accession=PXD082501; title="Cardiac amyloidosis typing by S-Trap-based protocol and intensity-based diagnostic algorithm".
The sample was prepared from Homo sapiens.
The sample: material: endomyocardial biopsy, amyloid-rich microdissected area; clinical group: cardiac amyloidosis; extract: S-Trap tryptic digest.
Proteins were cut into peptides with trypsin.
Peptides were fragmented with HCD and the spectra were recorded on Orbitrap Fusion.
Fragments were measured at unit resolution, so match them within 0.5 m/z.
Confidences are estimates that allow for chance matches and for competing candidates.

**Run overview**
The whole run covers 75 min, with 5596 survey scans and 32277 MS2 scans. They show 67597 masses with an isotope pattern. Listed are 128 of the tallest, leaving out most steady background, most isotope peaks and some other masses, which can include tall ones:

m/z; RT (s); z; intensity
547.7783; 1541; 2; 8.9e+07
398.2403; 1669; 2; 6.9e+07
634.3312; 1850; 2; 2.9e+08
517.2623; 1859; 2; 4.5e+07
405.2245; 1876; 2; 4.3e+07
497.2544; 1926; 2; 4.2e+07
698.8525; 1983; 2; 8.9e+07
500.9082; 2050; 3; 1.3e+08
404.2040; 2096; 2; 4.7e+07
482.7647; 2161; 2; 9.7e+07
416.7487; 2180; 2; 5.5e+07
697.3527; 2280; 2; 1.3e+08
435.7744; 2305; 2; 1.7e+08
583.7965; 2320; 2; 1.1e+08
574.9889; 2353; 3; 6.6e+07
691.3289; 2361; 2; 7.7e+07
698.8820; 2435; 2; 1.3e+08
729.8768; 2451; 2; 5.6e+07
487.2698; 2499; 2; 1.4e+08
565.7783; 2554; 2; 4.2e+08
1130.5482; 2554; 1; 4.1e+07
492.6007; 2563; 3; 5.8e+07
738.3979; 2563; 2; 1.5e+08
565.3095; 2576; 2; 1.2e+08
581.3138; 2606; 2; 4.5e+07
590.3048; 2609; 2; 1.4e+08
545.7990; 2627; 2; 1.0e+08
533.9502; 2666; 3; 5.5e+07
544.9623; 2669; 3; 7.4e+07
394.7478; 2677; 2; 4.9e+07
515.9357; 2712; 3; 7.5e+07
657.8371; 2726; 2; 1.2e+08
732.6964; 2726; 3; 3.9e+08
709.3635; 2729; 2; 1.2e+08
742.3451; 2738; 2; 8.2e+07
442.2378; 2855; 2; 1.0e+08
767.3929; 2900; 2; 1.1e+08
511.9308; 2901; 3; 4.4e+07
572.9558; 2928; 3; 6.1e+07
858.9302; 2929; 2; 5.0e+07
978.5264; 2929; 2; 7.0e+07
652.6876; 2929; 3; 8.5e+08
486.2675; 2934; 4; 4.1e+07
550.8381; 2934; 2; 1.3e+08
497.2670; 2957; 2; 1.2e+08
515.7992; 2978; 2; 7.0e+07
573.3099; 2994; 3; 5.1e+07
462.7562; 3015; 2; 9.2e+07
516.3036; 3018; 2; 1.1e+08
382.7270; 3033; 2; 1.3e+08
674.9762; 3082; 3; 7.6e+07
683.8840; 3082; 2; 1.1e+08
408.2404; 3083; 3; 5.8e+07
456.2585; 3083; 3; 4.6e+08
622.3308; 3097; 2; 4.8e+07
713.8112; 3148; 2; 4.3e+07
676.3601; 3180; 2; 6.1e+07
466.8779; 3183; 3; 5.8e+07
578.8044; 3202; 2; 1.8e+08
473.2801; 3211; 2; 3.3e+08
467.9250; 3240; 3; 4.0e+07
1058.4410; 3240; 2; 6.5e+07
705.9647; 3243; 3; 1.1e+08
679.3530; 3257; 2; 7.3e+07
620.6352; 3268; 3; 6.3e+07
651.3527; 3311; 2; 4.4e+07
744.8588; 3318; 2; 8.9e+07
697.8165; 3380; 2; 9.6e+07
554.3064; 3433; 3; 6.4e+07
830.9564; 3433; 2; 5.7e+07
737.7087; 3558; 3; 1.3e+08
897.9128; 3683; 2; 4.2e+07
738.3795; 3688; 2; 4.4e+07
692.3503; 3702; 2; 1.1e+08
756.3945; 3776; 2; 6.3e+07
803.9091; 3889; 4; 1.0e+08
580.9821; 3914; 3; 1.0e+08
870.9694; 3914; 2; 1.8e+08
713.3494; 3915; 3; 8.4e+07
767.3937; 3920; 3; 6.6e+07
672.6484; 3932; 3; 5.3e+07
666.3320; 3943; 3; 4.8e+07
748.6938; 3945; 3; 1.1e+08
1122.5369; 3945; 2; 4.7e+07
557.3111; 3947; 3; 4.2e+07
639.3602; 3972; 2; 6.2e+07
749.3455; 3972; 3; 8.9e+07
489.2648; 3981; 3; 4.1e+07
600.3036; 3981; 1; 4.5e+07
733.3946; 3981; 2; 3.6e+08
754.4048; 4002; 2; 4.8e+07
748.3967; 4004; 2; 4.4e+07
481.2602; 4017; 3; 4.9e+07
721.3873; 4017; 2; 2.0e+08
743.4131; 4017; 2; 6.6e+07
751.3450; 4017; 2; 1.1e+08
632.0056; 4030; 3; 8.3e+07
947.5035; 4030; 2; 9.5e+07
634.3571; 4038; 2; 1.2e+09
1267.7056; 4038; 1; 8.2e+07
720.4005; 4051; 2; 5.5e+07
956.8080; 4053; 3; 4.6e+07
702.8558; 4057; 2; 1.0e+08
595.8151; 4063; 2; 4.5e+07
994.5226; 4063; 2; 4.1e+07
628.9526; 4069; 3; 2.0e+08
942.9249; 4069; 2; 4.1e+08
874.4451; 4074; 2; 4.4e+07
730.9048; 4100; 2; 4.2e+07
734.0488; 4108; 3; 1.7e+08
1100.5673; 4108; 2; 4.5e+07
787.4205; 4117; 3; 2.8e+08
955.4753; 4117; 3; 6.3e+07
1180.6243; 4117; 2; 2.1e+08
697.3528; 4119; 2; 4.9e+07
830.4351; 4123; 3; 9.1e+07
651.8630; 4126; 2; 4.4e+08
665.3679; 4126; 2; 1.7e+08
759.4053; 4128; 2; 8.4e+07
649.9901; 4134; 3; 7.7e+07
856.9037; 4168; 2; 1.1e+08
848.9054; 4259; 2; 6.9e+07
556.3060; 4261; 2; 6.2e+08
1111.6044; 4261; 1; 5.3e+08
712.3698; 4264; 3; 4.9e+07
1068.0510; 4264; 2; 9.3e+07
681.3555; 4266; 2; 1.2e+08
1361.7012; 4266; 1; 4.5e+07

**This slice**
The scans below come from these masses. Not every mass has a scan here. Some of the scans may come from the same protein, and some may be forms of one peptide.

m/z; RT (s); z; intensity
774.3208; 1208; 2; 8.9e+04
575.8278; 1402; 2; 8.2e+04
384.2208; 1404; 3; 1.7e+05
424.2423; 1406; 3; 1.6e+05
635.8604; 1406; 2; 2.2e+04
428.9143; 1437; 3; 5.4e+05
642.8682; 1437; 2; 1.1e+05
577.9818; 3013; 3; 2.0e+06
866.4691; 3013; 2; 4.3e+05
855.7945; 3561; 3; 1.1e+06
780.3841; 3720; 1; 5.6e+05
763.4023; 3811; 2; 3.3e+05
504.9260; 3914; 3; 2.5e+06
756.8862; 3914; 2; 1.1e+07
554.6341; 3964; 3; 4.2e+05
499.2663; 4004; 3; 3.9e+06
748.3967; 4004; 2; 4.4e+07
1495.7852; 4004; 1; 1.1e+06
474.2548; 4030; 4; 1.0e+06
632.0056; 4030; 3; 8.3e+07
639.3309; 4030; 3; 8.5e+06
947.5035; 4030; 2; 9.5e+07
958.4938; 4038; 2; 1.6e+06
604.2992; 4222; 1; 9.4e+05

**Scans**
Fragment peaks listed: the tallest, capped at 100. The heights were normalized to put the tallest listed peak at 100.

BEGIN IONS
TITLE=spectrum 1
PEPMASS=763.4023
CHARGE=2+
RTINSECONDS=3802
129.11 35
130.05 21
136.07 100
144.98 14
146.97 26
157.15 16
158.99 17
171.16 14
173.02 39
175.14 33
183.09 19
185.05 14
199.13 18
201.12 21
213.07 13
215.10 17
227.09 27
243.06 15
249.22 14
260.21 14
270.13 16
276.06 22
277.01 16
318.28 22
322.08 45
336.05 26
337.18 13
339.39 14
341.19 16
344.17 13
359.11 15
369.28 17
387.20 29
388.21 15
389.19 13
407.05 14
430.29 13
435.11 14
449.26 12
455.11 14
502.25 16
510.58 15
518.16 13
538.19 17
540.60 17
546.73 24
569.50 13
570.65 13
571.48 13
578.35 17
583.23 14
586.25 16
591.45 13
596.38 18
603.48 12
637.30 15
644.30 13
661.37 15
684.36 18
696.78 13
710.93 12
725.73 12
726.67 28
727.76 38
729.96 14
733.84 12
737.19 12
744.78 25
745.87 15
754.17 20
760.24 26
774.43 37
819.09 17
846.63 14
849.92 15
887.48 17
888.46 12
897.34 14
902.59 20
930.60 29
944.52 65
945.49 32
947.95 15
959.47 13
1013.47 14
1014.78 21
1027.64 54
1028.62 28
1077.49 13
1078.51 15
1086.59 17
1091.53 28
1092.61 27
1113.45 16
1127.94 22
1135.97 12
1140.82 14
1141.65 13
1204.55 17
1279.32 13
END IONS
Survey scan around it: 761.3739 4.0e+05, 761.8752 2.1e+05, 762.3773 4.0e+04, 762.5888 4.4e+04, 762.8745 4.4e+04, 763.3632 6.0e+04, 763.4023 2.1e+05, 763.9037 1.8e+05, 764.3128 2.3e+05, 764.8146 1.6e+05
Fragment ions: no assignments
Best hit: unidentified

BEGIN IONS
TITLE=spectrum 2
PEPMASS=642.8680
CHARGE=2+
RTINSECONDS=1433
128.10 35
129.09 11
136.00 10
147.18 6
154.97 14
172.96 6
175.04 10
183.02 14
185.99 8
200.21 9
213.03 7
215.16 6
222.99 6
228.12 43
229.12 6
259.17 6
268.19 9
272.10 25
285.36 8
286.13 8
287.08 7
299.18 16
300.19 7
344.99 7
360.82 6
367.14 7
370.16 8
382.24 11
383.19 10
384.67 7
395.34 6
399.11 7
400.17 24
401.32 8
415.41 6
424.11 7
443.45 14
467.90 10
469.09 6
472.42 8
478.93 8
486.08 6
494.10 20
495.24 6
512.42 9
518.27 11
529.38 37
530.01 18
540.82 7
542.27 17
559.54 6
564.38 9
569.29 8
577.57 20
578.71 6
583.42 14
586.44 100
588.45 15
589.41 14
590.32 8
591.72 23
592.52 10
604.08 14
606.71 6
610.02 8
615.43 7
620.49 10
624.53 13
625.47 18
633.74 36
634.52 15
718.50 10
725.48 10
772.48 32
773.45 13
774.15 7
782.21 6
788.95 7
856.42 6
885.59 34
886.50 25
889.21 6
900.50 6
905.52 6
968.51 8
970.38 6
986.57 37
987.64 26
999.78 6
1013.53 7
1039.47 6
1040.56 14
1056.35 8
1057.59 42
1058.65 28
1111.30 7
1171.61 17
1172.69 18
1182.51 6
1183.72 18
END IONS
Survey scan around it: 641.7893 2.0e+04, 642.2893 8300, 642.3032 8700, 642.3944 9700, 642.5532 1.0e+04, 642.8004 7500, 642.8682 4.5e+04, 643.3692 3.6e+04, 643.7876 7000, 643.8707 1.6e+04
Fragment ions: 175.04 y1 | 272.10 y2 | 542.27 y4 | 772.48 y6 | 885.59 y7 | 986.57 y8 | 1057.59 y9 | 529.38 y9++ | 1171.61 y10 | 586.44 y10++ | 228.12 b2 | 299.18 b3 | 1013.53 b9 | 968.51 y8-H2O | 1039.47 y9-H2O | 1040.56 y9-NH3 | 200.21 a2 | 382.24 b4-H2O or y3-H2O | 400.17 y3 or b4 | 443.45 y7++ or b8++ | 633.74 p-H2O++ | 773.45 y6 M+1 | 987.64 y8 M+1 | 1058.65 y9 M+1
Best hit: INATLETK(+14.02)QPR
P(correct): 85%
Other contenders: none in contention
Protein: Myosin-7 (MYH7, P12883) (or a close relative)

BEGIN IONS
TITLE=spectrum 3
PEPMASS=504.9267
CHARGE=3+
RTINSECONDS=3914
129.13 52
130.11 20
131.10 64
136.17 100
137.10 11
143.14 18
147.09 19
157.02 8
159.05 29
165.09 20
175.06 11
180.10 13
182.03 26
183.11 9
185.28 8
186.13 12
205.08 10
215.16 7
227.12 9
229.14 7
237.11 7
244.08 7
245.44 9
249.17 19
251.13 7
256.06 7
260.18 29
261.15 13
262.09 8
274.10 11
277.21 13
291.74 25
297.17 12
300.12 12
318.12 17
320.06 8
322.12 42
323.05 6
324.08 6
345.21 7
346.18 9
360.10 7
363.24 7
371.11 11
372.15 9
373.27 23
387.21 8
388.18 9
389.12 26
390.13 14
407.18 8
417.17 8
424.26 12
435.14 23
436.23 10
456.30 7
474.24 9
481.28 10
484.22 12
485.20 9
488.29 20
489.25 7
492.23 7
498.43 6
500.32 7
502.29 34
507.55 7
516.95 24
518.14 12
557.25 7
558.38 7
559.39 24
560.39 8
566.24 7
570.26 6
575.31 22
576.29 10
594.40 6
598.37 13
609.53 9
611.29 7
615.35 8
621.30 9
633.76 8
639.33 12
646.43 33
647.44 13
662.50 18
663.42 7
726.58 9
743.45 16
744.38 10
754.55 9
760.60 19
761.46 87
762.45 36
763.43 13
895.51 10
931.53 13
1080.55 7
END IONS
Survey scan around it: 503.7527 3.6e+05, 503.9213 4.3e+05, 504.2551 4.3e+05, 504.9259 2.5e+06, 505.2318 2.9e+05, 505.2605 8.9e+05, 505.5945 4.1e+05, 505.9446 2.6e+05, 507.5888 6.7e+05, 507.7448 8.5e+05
Fragment ions: 147.09 y1 | 260.18 y2 | 373.27 y3 | 488.29 y4 | 559.39 y5 | 646.43 y6 | 761.46 y7 | 931.53 y9 | 159.05 b2 | 322.12 b3 | 435.14 b4 | 639.33 b6 | 129.13 y1-H2O | 417.17 b4-H2O | 621.30 b6-H2O | 131.10 a2 | 407.18 a4 | 611.29 a6 | 136.17 imm(Y) | 489.25 y4 M+1 | 560.39 y5 M+1 | 647.44 y6 M+1 | 762.45 y7 M+1
Best hit: SAYLM(+15.99)GLN(+0.98)SADLLK
P(correct): 90%
Other contenders: none in contention
Protein: Myosin-7 (MYH7, P12883) (or a close relative)

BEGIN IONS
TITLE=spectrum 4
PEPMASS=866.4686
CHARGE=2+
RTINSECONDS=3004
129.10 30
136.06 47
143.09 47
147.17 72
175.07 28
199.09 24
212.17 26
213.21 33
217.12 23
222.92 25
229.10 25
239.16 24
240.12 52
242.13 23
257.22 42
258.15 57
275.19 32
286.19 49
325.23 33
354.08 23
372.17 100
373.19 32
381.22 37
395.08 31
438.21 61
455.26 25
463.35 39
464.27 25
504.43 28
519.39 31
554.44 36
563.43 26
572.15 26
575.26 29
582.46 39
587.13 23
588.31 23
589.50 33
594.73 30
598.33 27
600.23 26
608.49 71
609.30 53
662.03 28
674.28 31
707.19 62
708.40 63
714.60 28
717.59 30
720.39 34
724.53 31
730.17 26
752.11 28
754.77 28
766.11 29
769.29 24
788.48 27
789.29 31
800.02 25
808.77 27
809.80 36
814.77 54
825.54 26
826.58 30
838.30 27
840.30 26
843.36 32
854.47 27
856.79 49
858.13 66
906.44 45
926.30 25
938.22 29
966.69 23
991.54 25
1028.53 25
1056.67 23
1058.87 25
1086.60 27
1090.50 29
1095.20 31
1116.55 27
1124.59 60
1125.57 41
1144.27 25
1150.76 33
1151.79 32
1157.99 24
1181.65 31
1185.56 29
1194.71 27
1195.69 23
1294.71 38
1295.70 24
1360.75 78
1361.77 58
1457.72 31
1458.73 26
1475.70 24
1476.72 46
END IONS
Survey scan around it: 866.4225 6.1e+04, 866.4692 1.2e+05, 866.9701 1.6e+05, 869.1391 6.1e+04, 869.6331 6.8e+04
Fragment ions: 147.17 y1 | 275.19 y2 | 438.21 y3 | 608.49 y5 | 1150.76 y10 | 1360.75 y12 | 1475.70 y13 | 257.22 b2 | 372.17 b3 | 582.46 b5 | 825.54 b7 | 1124.59 b10 | 1181.65 b11 | 1294.71 b12 | 1457.72 b13 | 129.10 y1-H2O | 788.48 y7-H2O | 239.16 b2-H2O | 240.12 b2-NH3 | 229.10 a2 | 136.06 imm(Y) | 373.19 b3 M+1 | 1125.57 b10 M+1 | 1295.70 b12 M+1 | 1361.77 y12 M+1
Best hit: NK(+14.02)DPLNETVVGLYQK
P(correct): 90%
Other contenders: none in contention
Protein: Myosin-7 (MYH7, P12883) (or a close relative)

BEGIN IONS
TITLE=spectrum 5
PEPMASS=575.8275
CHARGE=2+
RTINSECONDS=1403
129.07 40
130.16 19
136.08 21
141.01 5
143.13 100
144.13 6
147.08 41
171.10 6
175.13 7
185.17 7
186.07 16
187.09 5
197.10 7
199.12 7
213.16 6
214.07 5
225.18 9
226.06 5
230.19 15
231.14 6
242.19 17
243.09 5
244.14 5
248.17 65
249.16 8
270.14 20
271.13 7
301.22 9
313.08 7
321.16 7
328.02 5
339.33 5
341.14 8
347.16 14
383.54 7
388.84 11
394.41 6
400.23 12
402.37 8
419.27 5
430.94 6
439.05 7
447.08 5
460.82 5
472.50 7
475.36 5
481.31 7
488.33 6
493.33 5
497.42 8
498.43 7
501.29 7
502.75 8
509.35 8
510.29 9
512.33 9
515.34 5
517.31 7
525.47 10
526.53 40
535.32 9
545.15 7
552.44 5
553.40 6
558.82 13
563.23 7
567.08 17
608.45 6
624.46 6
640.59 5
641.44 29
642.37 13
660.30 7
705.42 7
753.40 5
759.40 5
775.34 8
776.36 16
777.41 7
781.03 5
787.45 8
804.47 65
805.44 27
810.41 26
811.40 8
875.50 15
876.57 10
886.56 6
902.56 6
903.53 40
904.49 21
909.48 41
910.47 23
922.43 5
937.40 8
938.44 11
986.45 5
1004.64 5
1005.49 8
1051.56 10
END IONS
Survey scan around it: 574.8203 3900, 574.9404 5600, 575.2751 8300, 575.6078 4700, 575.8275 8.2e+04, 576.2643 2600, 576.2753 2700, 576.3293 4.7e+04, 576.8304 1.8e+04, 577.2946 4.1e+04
Fragment ions: 147.08 y1 | 248.17 y2 | 347.16 y3 | 510.29 y4 | 753.40 y6 | 810.41 y7 | 909.48 y8 | 1051.56 y9 | 526.53 y9++ | 242.19 b2 | 341.14 b3 | 512.33 b5 | 641.44 b6 | 804.47 b7 | 903.53 b8 | 1004.64 b9 | 129.07 y1-H2O | 230.19 y2-H2O | 493.33 y4-NH3 | 225.18 b2-NH3 | 787.45 b7-NH3 | 886.56 b8-NH3 | 986.45 b9-H2O | 875.50 a8 | 567.08 p-H2O++ | 136.08 imm(Y) | 642.37 b6 M+1 | 805.44 b7 M+1 | 811.40 y7 M+1 | 904.49 b8 M+1 | 910.47 y8 M+1
Best hit: VK(+14.02)VGNEYVTK
P(correct): 90%
Other contenders: none in contention
Protein: Myosin-7 (MYH7, P12883) (or a close relative)

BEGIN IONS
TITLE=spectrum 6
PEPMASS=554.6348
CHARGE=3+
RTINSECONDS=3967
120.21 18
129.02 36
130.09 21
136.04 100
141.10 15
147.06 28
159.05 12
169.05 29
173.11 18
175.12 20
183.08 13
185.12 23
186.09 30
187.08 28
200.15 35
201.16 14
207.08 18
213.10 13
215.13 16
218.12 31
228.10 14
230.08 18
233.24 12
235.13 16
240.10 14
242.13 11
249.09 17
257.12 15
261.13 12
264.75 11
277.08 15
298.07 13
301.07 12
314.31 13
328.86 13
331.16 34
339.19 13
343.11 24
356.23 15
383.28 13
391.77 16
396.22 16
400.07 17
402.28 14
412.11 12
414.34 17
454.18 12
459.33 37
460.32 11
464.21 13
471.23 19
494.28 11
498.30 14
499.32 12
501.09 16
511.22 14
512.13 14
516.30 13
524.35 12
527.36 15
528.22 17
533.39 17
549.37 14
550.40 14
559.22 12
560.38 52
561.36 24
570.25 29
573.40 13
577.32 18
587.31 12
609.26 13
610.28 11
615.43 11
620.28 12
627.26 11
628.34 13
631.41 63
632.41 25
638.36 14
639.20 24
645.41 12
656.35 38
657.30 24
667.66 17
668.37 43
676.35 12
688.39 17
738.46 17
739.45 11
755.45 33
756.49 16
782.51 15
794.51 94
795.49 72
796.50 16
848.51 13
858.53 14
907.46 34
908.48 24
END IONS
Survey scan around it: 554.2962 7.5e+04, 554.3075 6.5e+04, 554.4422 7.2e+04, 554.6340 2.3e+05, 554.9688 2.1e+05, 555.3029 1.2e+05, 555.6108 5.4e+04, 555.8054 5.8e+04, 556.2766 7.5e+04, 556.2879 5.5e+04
Fragment ions: 147.06 y1 | 218.12 y2 | 331.16 y3 | 402.28 y4 | 459.33 y5 | 560.38 y6 | 631.41 y7 | 794.51 y8 | 907.46 y9 | 186.09 b2 | 301.07 b3 | 528.22 b5 | 656.35 b6 | 755.45 b7 | 516.30 b9++ | 200.15 y2-H2O | 169.05 b2-NH3 | 511.22 b5-NH3 | 638.36 b6-H2O | 136.04 imm(Y) | 460.32 y5 M+1 | 561.36 y6 M+1 | 632.41 y7 M+1 | 756.49 b7 M+1 | 908.48 y9 M+1
Best hit: GQN(+0.98)VQQVIYATGALAK
P(correct): 70%
Other contenders: GQ(+0.98)NVQQVIYATGALAK 25%
Same sequence; the site is what is uncertain.
Protein: Myosin-7 (MYH7, P12883)

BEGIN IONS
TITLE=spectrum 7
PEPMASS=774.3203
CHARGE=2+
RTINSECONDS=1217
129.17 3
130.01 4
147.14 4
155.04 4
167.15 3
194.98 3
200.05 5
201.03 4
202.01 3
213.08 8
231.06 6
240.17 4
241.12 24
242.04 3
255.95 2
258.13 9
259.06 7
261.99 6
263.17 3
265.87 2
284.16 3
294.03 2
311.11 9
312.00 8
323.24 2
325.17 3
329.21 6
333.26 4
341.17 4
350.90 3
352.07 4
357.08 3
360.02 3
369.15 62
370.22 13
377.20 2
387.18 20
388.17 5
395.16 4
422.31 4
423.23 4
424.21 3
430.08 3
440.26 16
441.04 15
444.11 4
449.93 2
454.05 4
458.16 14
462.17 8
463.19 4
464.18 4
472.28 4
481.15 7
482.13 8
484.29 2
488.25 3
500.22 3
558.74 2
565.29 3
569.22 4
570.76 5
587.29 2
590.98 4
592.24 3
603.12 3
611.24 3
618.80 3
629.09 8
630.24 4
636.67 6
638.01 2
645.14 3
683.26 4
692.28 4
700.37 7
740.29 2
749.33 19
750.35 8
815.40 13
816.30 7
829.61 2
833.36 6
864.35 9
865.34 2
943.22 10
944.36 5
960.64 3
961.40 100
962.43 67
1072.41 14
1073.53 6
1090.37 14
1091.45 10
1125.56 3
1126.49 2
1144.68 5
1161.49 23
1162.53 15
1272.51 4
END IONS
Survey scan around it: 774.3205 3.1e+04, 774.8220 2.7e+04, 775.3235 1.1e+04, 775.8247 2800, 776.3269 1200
Fragment ions: 147.14 y1 | 333.26 y3 | 462.17 y4 | 692.28 y6 | 749.33 y7 | 864.35 y8 | 961.40 y9 | 1090.37 y10 | 1161.49 y11 | 387.18 b3 | 458.16 b4 | 587.29 b5 | 129.17 y1-H2O | 1072.41 y10-H2O | 1272.51 y12-NH3 | 241.12 b2-H2O | 369.15 b3-H2O | 440.26 b4-H2O | 569.22 b5-H2O | 231.06 a2 | 370.22 b3-H2O M+1 | 388.17 b3 M+1 | 750.35 y7 M+1 | 865.34 y8 M+1 | 962.43 y9 M+1 | 1073.53 y10-H2O M+1 | 1091.45 y10 M+1 | 1162.53 y11 M+1
Best hit: EEQAEPDGTEEADK
P(correct): 99%
Other contenders: none in contention
Protein: Myosin-7 (MYH7, P12883)

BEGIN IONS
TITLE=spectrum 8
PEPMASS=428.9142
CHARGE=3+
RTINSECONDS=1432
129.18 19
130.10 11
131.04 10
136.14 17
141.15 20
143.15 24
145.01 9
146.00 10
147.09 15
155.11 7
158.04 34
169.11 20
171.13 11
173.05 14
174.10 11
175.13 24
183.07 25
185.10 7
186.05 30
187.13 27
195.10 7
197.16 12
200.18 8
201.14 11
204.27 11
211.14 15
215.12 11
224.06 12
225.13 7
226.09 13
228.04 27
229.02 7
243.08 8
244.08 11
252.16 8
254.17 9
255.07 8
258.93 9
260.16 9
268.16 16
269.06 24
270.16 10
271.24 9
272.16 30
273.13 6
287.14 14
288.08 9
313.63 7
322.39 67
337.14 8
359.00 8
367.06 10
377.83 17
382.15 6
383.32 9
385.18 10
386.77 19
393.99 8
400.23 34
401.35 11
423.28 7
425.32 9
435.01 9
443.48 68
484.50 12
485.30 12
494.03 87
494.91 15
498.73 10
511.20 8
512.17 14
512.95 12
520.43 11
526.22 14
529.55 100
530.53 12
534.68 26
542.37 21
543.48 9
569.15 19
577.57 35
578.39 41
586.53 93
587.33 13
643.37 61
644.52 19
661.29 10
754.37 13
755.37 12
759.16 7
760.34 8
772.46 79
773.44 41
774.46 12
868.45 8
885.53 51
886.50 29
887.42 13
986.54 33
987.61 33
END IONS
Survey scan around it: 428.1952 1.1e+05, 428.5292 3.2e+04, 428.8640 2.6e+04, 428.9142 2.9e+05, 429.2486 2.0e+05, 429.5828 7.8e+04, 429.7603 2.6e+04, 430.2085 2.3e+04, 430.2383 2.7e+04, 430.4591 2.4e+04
Same neutral mass as scan 2, at another charge and at about the same time. The peaks in common include that scan's b2, y1, y2, y4, y6, y8, y9++ and y10++.
Fragment ions: 175.13 y1 | 272.16 y2 | 542.37 y4 | 643.37 y5 | 322.39 y5++ | 772.46 y6 | 386.77 y6++ | 986.54 y8 | 494.03 y8++ | 529.55 y9++ | 586.53 y10++ | 228.04 b2 | 254.17 y2-H2O | 211.14 b2-NH3 | 200.18 a2 | 400.23 y3 or b4 | 443.48 y7++ or b8++ | 885.53 y7 or b8 | 543.48 y4 M+1 | 644.52 y5 M+1 | 773.44 y6 M+1
Best hit: INATLETK(+14.02)QPR
P(correct): 90%
Other contenders: none in contention
Protein: Myosin-7 (MYH7, P12883) (or a close relative)

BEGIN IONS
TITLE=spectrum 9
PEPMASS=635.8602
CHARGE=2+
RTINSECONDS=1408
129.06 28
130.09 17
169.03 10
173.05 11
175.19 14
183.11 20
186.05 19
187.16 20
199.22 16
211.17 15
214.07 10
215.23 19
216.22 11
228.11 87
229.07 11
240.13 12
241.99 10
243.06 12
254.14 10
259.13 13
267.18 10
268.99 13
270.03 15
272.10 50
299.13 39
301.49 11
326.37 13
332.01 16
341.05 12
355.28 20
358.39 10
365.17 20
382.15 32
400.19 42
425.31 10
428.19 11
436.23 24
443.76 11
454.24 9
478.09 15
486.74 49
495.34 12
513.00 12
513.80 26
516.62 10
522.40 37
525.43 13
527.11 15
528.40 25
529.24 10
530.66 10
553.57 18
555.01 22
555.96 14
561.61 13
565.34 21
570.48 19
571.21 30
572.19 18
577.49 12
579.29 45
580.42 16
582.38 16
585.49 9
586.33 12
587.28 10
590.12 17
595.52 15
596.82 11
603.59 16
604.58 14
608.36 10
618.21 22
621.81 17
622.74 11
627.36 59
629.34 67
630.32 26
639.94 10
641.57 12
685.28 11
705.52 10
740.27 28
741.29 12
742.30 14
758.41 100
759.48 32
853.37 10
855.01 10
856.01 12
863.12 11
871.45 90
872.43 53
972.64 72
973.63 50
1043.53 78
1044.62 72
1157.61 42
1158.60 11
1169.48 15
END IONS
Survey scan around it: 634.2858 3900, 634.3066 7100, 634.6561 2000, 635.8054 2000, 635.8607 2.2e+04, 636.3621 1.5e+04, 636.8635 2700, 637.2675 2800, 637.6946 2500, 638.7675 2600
Compared with scan 8, this peptide measures about 14.01 Da lighter. Shared peaks include scan 8's b2, y1 and y2. Moved by the same mass, divided by the ion's charge: that scan's y4 to 528.40, y5 to 629.34, y6 to 758.41, y8 to 972.64, y8++ to 486.74.
Fragment ions: 175.19 y1 | 272.10 y2 | 528.40 y4 | 629.34 y5 | 758.41 y6 | 871.45 y7 | 972.64 y8 | 486.74 y8++ | 1043.53 y9 | 522.40 y9++ | 1157.61 y10 | 579.29 y10++ | 228.11 b2 | 299.13 b3 | 254.14 y2-H2O | 211.17 b2-NH3 | 382.15 b4-H2O or y3-H2O | 400.19 y3 or b4 | 436.23 y7++ or b8++ | 529.24 y4 M+1 | 630.32 y5 M+1 | 759.48 y6 M+1 | 872.43 y7 M+1 | 973.63 y8 M+1 | 1158.60 y10 M+1
Best hit: INATLETKQPR
P(correct): 99%
Other contenders: none in contention
Protein: Myosin-7 (MYH7, P12883) (or a close relative)

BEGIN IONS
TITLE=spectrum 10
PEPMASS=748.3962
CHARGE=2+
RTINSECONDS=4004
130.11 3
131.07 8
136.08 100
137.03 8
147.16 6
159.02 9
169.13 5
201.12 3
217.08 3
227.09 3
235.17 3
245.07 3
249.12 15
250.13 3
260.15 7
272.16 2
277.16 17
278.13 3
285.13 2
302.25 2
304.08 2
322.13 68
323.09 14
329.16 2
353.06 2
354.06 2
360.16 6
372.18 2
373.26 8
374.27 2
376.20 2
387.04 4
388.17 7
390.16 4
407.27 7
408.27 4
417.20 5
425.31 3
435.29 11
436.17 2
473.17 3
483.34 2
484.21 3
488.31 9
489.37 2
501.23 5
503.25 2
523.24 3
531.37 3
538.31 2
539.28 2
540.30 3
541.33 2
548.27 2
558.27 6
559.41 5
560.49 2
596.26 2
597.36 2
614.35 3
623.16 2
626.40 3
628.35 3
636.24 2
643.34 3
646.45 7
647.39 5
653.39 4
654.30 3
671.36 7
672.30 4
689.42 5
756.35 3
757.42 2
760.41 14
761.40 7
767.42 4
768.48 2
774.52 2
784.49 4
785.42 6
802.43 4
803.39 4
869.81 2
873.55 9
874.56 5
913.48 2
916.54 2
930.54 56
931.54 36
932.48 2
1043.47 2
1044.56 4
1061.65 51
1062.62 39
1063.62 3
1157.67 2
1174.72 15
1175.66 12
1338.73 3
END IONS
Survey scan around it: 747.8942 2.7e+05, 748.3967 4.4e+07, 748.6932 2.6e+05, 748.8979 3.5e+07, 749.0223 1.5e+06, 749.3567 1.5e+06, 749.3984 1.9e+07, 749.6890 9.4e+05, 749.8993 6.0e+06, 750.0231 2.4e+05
Relative to scan 3, this peptide measures about 16.98 Da lighter. The peaks in common include that scan's b2, b3, b4, y1, y2, y3, y4 and y6.
Fragment ions: 147.16 y1 | 260.15 y2 | 373.26 y3 | 488.31 y4 | 646.45 y6 | 760.41 y7 | 873.55 y8 | 930.54 y9 | 1061.65 y10 | 1174.72 y11 | 159.02 b2 | 322.13 b3 | 435.29 b4 | 130.11 y1-NH3 | 628.35 y6-H2O | 913.48 y9-NH3 | 1043.47 y10-H2O | 1044.56 y10-NH3 | 1157.67 y11-NH3 | 417.20 b4-H2O | 548.27 b5-H2O | 131.07 a2 | 407.27 a4 | 538.31 a5 | 136.08 imm(Y) | 374.27 y3 M+1 | 436.17 b4 M+1 | 489.37 y4 M+1 | 761.40 y7 M+1 | 874.56 y8 M+1 | 931.54 y9 M+1 | 1062.62 y10 M+1 | 1175.66 y11 M+1
Best hit: SAYLMGLNSADLLK
P(correct): 99%
Other contenders: none in contention
Protein: Myosin-7 (MYH7, P12883) (or a close relative)

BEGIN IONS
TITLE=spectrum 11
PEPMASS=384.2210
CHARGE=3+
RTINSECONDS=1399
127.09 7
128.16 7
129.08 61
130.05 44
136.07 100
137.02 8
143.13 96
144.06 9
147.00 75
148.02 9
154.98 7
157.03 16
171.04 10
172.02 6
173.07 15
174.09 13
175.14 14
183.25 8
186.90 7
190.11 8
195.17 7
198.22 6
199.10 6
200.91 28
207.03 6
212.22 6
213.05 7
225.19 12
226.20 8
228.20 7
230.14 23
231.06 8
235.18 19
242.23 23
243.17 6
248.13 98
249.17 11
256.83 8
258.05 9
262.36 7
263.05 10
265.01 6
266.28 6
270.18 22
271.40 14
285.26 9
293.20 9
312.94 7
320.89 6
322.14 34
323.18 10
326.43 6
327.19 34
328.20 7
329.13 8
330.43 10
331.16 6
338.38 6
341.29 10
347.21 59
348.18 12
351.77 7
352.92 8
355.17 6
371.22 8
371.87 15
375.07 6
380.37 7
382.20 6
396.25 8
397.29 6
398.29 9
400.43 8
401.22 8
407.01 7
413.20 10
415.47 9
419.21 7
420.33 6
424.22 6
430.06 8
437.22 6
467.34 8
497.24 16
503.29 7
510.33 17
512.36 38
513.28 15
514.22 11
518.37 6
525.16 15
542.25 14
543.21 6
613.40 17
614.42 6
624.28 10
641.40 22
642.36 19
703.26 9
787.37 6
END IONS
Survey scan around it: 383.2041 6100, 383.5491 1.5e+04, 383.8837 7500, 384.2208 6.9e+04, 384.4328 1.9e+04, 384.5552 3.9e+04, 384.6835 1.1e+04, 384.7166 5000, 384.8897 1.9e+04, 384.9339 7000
Same neutral mass as scan 5, at another charge and at about the same time. The peaks in common include scan 5's b2, b3, b5, b6, y1, y2, y3 and y4.
Fragment ions: 147.00 y1 | 248.13 y2 | 347.21 y3 | 510.33 y4 | 242.23 b2 | 341.29 b3 | 398.29 b4 | 512.36 b5 | 256.83 b5++ | 641.40 b6 | 129.08 y1-H2O | 230.14 y2-H2O | 225.19 b2-NH3 | 136.07 imm(Y) | 513.28 b5 M+1
Best hit: VK(+14.02)VGNEYVTK
P(correct): 85%
Other contenders: none in contention
Protein: Myosin-7 (MYH7, P12883) (or a close relative)

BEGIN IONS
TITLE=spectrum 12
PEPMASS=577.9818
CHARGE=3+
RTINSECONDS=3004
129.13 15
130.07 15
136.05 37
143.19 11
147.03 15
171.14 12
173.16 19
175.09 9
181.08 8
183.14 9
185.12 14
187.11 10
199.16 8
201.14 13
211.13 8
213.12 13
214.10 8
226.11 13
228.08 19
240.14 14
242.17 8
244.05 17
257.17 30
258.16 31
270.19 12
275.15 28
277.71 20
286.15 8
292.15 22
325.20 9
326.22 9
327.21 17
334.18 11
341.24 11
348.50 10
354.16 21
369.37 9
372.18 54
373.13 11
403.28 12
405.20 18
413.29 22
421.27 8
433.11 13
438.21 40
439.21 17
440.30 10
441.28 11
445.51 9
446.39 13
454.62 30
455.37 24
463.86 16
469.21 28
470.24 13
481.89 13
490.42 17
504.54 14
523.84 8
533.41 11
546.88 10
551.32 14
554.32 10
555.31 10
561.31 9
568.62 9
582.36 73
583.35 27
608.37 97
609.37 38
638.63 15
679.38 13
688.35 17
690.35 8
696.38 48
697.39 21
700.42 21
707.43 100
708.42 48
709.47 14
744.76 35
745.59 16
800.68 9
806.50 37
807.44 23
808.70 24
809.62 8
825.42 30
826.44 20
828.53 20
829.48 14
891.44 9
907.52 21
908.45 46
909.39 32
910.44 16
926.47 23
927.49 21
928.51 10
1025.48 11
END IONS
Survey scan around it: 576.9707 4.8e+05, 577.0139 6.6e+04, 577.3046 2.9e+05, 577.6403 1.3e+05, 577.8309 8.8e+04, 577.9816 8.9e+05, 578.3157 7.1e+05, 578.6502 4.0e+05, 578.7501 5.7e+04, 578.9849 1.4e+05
Same neutral mass as scan 4, at another charge and at about the same time. A modification may sit on another residue here, which would move the fragments between the two sites. Recurring here: that scan's b3, b5, b7, y1, y2, y3 and y5.
Fragment ions: 147.03 y1 | 275.15 y2 | 438.21 y3 | 551.32 y4 | 608.37 y5 | 707.43 y6 | 806.50 y7 | 907.52 y8 | 372.18 b3 | 469.21 b4 | 582.36 b5 | 696.38 b6 | 825.42 b7 | 413.29 b7++ | 926.47 b8 | 463.86 b8++ | 1025.48 b9 | 129.13 y1-H2O | 257.17 y2-H2O | 258.16 y2-NH3 | 690.35 y6-NH3 | 679.38 b6-NH3 | 908.45 b8-H2O | 354.16 b3-H2O or y6++ | 136.05 imm(Y) | 373.13 b3 M+1 | 583.35 b5 M+1 | 609.37 y5 M+1 | 697.39 b6 M+1 | 708.42 y6 M+1 | 807.44 y7 M+1 | 826.44 b7 M+1 | 909.39 b8-H2O M+1
Best hit: NKD(+14.02)PLNETVVGLYQK
P(correct): 55%
Other contenders: NK(+14.02)DPLNETVVGLYQK 30%
Same sequence; the site is what is uncertain.
Protein: Myosin-7 (MYH7, P12883) (or a close relative)

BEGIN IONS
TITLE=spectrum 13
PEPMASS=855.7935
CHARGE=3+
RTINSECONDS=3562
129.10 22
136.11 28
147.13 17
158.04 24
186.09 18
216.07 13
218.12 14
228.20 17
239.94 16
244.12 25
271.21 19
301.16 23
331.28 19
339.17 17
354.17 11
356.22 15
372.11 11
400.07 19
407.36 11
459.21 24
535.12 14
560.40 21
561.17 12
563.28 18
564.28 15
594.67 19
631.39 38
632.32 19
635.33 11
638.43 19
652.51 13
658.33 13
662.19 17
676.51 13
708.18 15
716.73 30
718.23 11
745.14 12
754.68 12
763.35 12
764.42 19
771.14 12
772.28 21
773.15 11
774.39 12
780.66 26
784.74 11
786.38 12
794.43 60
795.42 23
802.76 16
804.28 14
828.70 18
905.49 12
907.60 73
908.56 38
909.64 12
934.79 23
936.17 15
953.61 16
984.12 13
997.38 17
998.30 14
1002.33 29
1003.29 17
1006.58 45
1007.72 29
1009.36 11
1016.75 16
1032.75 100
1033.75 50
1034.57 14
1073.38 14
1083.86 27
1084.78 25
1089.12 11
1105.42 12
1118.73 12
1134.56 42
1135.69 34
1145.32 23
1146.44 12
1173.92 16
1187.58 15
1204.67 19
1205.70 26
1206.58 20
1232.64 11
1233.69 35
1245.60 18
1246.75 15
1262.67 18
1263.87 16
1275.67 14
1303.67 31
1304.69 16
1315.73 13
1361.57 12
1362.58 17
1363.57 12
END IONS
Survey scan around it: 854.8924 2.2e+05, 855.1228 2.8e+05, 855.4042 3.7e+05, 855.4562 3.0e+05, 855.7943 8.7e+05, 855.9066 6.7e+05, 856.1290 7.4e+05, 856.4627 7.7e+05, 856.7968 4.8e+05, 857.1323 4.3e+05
Fragment ions: 147.13 y1 | 218.12 y2 | 331.28 y3 | 459.21 y5 | 560.40 y6 | 631.39 y7 | 794.43 y8 | 907.60 y9 | 1006.58 y10 | 1134.56 y11 | 1262.67 y12 | 1002.33 y19++ | 1083.86 y20++ | 1233.69 y23++ | 271.21 b3 | 563.28 b5 | 763.35 b7 | 905.49 b8 | 1204.67 b11 | 1303.67 b12 | 652.51 b12++ | 780.66 b14++ | 1187.58 b11-NH3 | 129.10 a2 or y1-H2O | 136.11 imm(Y) | 632.32 y7 M+1 | 795.42 y8 M+1 | 908.56 y9 M+1 | 1007.72 y10 M+1 | 1135.69 y11 M+1 | 1263.87 y12 M+1 | 1304.69 b12 M+1
Best hit: VGNEYVTK(+14.02)GQNVQQVIYATGALAK
P(correct): 90%
Other contenders: none in contention
Protein: Myosin-7 (MYH7, P12883)

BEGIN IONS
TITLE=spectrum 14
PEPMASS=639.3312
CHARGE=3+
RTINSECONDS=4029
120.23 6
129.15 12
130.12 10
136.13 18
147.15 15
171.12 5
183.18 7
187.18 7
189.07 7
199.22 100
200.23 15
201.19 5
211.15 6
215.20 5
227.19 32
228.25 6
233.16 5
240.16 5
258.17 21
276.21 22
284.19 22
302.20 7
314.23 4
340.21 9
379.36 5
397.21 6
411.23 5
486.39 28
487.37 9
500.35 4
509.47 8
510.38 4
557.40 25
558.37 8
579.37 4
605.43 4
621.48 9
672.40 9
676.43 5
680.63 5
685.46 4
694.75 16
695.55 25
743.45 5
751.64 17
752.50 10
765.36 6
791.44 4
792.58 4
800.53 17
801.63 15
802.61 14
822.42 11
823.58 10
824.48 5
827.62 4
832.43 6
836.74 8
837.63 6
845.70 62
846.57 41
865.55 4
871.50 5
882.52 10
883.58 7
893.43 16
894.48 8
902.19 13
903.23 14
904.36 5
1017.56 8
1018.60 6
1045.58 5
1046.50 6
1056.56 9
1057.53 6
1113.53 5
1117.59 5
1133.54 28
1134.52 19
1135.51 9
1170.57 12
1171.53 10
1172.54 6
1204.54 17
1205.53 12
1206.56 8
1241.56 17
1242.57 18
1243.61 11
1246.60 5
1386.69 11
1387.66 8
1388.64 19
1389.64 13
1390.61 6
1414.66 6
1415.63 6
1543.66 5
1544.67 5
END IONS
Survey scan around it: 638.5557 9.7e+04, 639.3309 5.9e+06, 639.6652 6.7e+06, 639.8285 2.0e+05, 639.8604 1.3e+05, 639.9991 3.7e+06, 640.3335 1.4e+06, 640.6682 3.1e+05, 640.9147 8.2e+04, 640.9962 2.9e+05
Fragment ions: no assignments
Best hit: not identified

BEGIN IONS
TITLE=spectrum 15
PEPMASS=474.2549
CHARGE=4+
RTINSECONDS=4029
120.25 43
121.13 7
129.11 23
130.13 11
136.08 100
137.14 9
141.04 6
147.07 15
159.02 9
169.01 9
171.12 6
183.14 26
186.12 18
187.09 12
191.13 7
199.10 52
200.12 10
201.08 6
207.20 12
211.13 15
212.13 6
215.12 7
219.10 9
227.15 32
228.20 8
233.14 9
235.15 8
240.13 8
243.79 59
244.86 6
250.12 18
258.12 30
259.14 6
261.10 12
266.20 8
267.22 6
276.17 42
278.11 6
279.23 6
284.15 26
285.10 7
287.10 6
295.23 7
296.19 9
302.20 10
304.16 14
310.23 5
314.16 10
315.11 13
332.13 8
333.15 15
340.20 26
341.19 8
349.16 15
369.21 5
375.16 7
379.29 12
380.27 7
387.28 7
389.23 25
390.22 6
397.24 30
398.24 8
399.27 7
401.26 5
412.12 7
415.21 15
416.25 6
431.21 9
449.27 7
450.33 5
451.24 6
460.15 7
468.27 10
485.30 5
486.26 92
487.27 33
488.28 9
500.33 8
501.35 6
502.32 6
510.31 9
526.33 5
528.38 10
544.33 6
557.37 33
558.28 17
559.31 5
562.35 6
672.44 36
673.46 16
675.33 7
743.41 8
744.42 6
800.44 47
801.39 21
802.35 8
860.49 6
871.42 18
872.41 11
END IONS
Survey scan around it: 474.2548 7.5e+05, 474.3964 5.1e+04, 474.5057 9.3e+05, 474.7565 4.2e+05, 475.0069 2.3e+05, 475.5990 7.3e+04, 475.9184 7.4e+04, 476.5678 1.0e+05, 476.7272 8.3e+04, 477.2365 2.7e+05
Fragment ions: 147.07 y1 | 276.17 y2 | 389.23 y3 | 486.26 y4 | 243.79 y4++ | 557.37 y5 | 672.44 y6 | 743.41 y7 | 800.44 y8 | 871.42 y9 | 227.15 b2 | 314.16 b3 | 415.21 b4 | 528.38 b5 | 860.49 b8 | 129.11 y1-H2O | 258.12 y2-H2O | 468.27 y4-H2O | 296.19 b3-H2O | 397.24 b4-H2O | 510.31 b5-H2O | 199.10 a2 | 120.25 imm(F) | 136.08 imm(Y) | 390.22 y3 M+1 | 398.24 b4-H2O M+1 | 487.27 y4 M+1 | 673.46 y6 M+1 | 801.39 y8 M+1 | 872.41 y9 M+1
Best hit: LLSTLFANYAGADAPIEK
P(correct): 99%
Other contenders: none in contention
Protein: Myosin-7 (MYH7, P12883)

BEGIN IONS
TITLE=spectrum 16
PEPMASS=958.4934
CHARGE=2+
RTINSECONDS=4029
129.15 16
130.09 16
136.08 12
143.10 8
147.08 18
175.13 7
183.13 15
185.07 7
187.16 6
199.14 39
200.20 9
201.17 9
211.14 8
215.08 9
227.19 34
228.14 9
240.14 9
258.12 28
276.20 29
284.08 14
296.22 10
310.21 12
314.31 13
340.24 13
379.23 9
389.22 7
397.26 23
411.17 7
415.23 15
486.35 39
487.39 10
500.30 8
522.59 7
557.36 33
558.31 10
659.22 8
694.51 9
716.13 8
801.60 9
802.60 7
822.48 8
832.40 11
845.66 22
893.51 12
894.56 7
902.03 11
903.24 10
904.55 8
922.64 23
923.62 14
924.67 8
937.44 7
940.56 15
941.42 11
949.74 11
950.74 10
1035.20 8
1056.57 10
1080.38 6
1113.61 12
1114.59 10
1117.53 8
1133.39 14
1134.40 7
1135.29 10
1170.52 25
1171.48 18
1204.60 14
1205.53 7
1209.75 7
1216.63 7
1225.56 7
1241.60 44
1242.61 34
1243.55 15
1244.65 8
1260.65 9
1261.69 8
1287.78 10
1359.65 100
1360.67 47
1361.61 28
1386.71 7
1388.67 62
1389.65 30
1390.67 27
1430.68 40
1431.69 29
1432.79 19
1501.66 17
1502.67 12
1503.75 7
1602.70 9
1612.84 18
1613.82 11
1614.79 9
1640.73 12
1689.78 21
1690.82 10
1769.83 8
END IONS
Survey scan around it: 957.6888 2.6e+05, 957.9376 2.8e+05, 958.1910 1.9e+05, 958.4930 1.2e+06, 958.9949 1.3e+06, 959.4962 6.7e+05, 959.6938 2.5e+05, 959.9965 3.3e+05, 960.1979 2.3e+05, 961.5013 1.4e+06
Compared with scan 15, this peptide measures about 21.98 Da heavier. Shared peaks include that scan's b2, b3, b4, y1, y2, y3, y4 and y5. Shifted by that mass: scan 15's y8 to 822.48, y9 to 893.51.
Fragment ions: 147.08 y1 | 276.20 y2 | 389.22 y3 | 486.35 y4 | 557.36 y5 | 822.48 y8 | 893.51 y9 | 1056.57 y10 | 1170.52 y11 | 1241.60 y12 | 1388.67 y13 | 1501.66 y14 | 1602.70 y15 | 1689.78 y16 | 845.66 y16++ | 902.03 y17++ | 227.19 b2 | 314.31 b3 | 415.23 b4 | 1359.65 b13 | 1430.68 b14 | 1640.73 b16 | 1769.83 b17 | 129.15 y1-H2O | 258.12 y2-H2O | 296.22 b3-H2O | 397.26 b4-H2O | 1204.60 b12-H2O | 199.14 a2 | 500.30 a5 | 1612.84 a16 | 949.74 p-H2O++ | 136.08 imm(Y) | 487.39 y4 M+1 | 558.31 y5 M+1 | 894.56 y9 M+1 | 1171.48 y11 M+1 | 1205.53 b12-H2O M+1 | 1242.61 y12 M+1 | 1360.67 b13 M+1 | 1389.65 y13 M+1 | 1431.69 b14 M+1 | 1502.67 y14 M+1 | 1690.82 y16 M+1
Best hit: LLSTLFANYAGADAPIEK plus a sodium ion in place of a proton (+21.982 Da), site not determined
P(correct): 90%
Other contenders: none in contention
Protein: Myosin-7 (MYH7, P12883)

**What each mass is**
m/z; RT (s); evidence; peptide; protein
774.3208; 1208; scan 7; EEQAEPDGTEEADK; MYH7
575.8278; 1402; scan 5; VK(+14.02)VGNEYVTK; MYH7 (or a close relative)
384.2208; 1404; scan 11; VK(+14.02)VGNEYVTK; MYH7 (or a close relative)
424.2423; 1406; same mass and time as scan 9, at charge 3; INATLETKQPR; MYH7 (or a close relative)
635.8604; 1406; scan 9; INATLETKQPR; MYH7 (or a close relative)
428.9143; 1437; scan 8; INATLETK(+14.02)QPR; MYH7 (or a close relative)
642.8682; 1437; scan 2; INATLETK(+14.02)QPR; MYH7 (or a close relative)
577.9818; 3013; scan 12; NKD(+14.02)PLNETVVGLYQK (site uncertain); MYH7 (or a close relative)
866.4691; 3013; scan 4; NK(+14.02)DPLNETVVGLYQK; MYH7 (or a close relative)
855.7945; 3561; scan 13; VGNEYVTK(+14.02)GQNVQQVIYATGALAK; MYH7
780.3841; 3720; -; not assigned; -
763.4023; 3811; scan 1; not assigned; -
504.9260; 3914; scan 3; SAYLM(+15.99)GLN(+0.98)SADLLK; MYH7 (or a close relative)
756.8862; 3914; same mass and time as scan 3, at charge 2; SAYLM(+15.99)GLN(+0.98)SADLLK; MYH7 (or a close relative)
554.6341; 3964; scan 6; GQN(+0.98)VQQVIYATGALAK (site uncertain); MYH7
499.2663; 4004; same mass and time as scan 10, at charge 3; SAYLMGLNSADLLK; MYH7 (or a close relative)
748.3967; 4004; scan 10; SAYLMGLNSADLLK; MYH7 (or a close relative)
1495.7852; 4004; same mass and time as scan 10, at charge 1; SAYLMGLNSADLLK; MYH7 (or a close relative)
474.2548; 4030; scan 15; LLSTLFANYAGADAPIEK; MYH7
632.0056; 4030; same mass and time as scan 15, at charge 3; LLSTLFANYAGADAPIEK; MYH7
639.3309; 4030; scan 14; not assigned; -
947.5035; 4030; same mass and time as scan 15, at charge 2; LLSTLFANYAGADAPIEK; MYH7
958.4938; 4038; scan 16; LLSTLFANYAGADAPIEK with a sodium ion in place of a proton (+21.982 Da) (unlocalised); MYH7
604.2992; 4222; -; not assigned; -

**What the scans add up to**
- Scans 2, 3, 4, 5, 6, 7, 8, 9, 10, 11, 12, 13, 15 and 16: 8 peptides of Myosin-7 (MYH7, P12883). These scans cover residues 370-397, 404-429, 443-453, 597-611 and 616-633 of its 1935 residues. 4 of the peptides could also come from a close relative.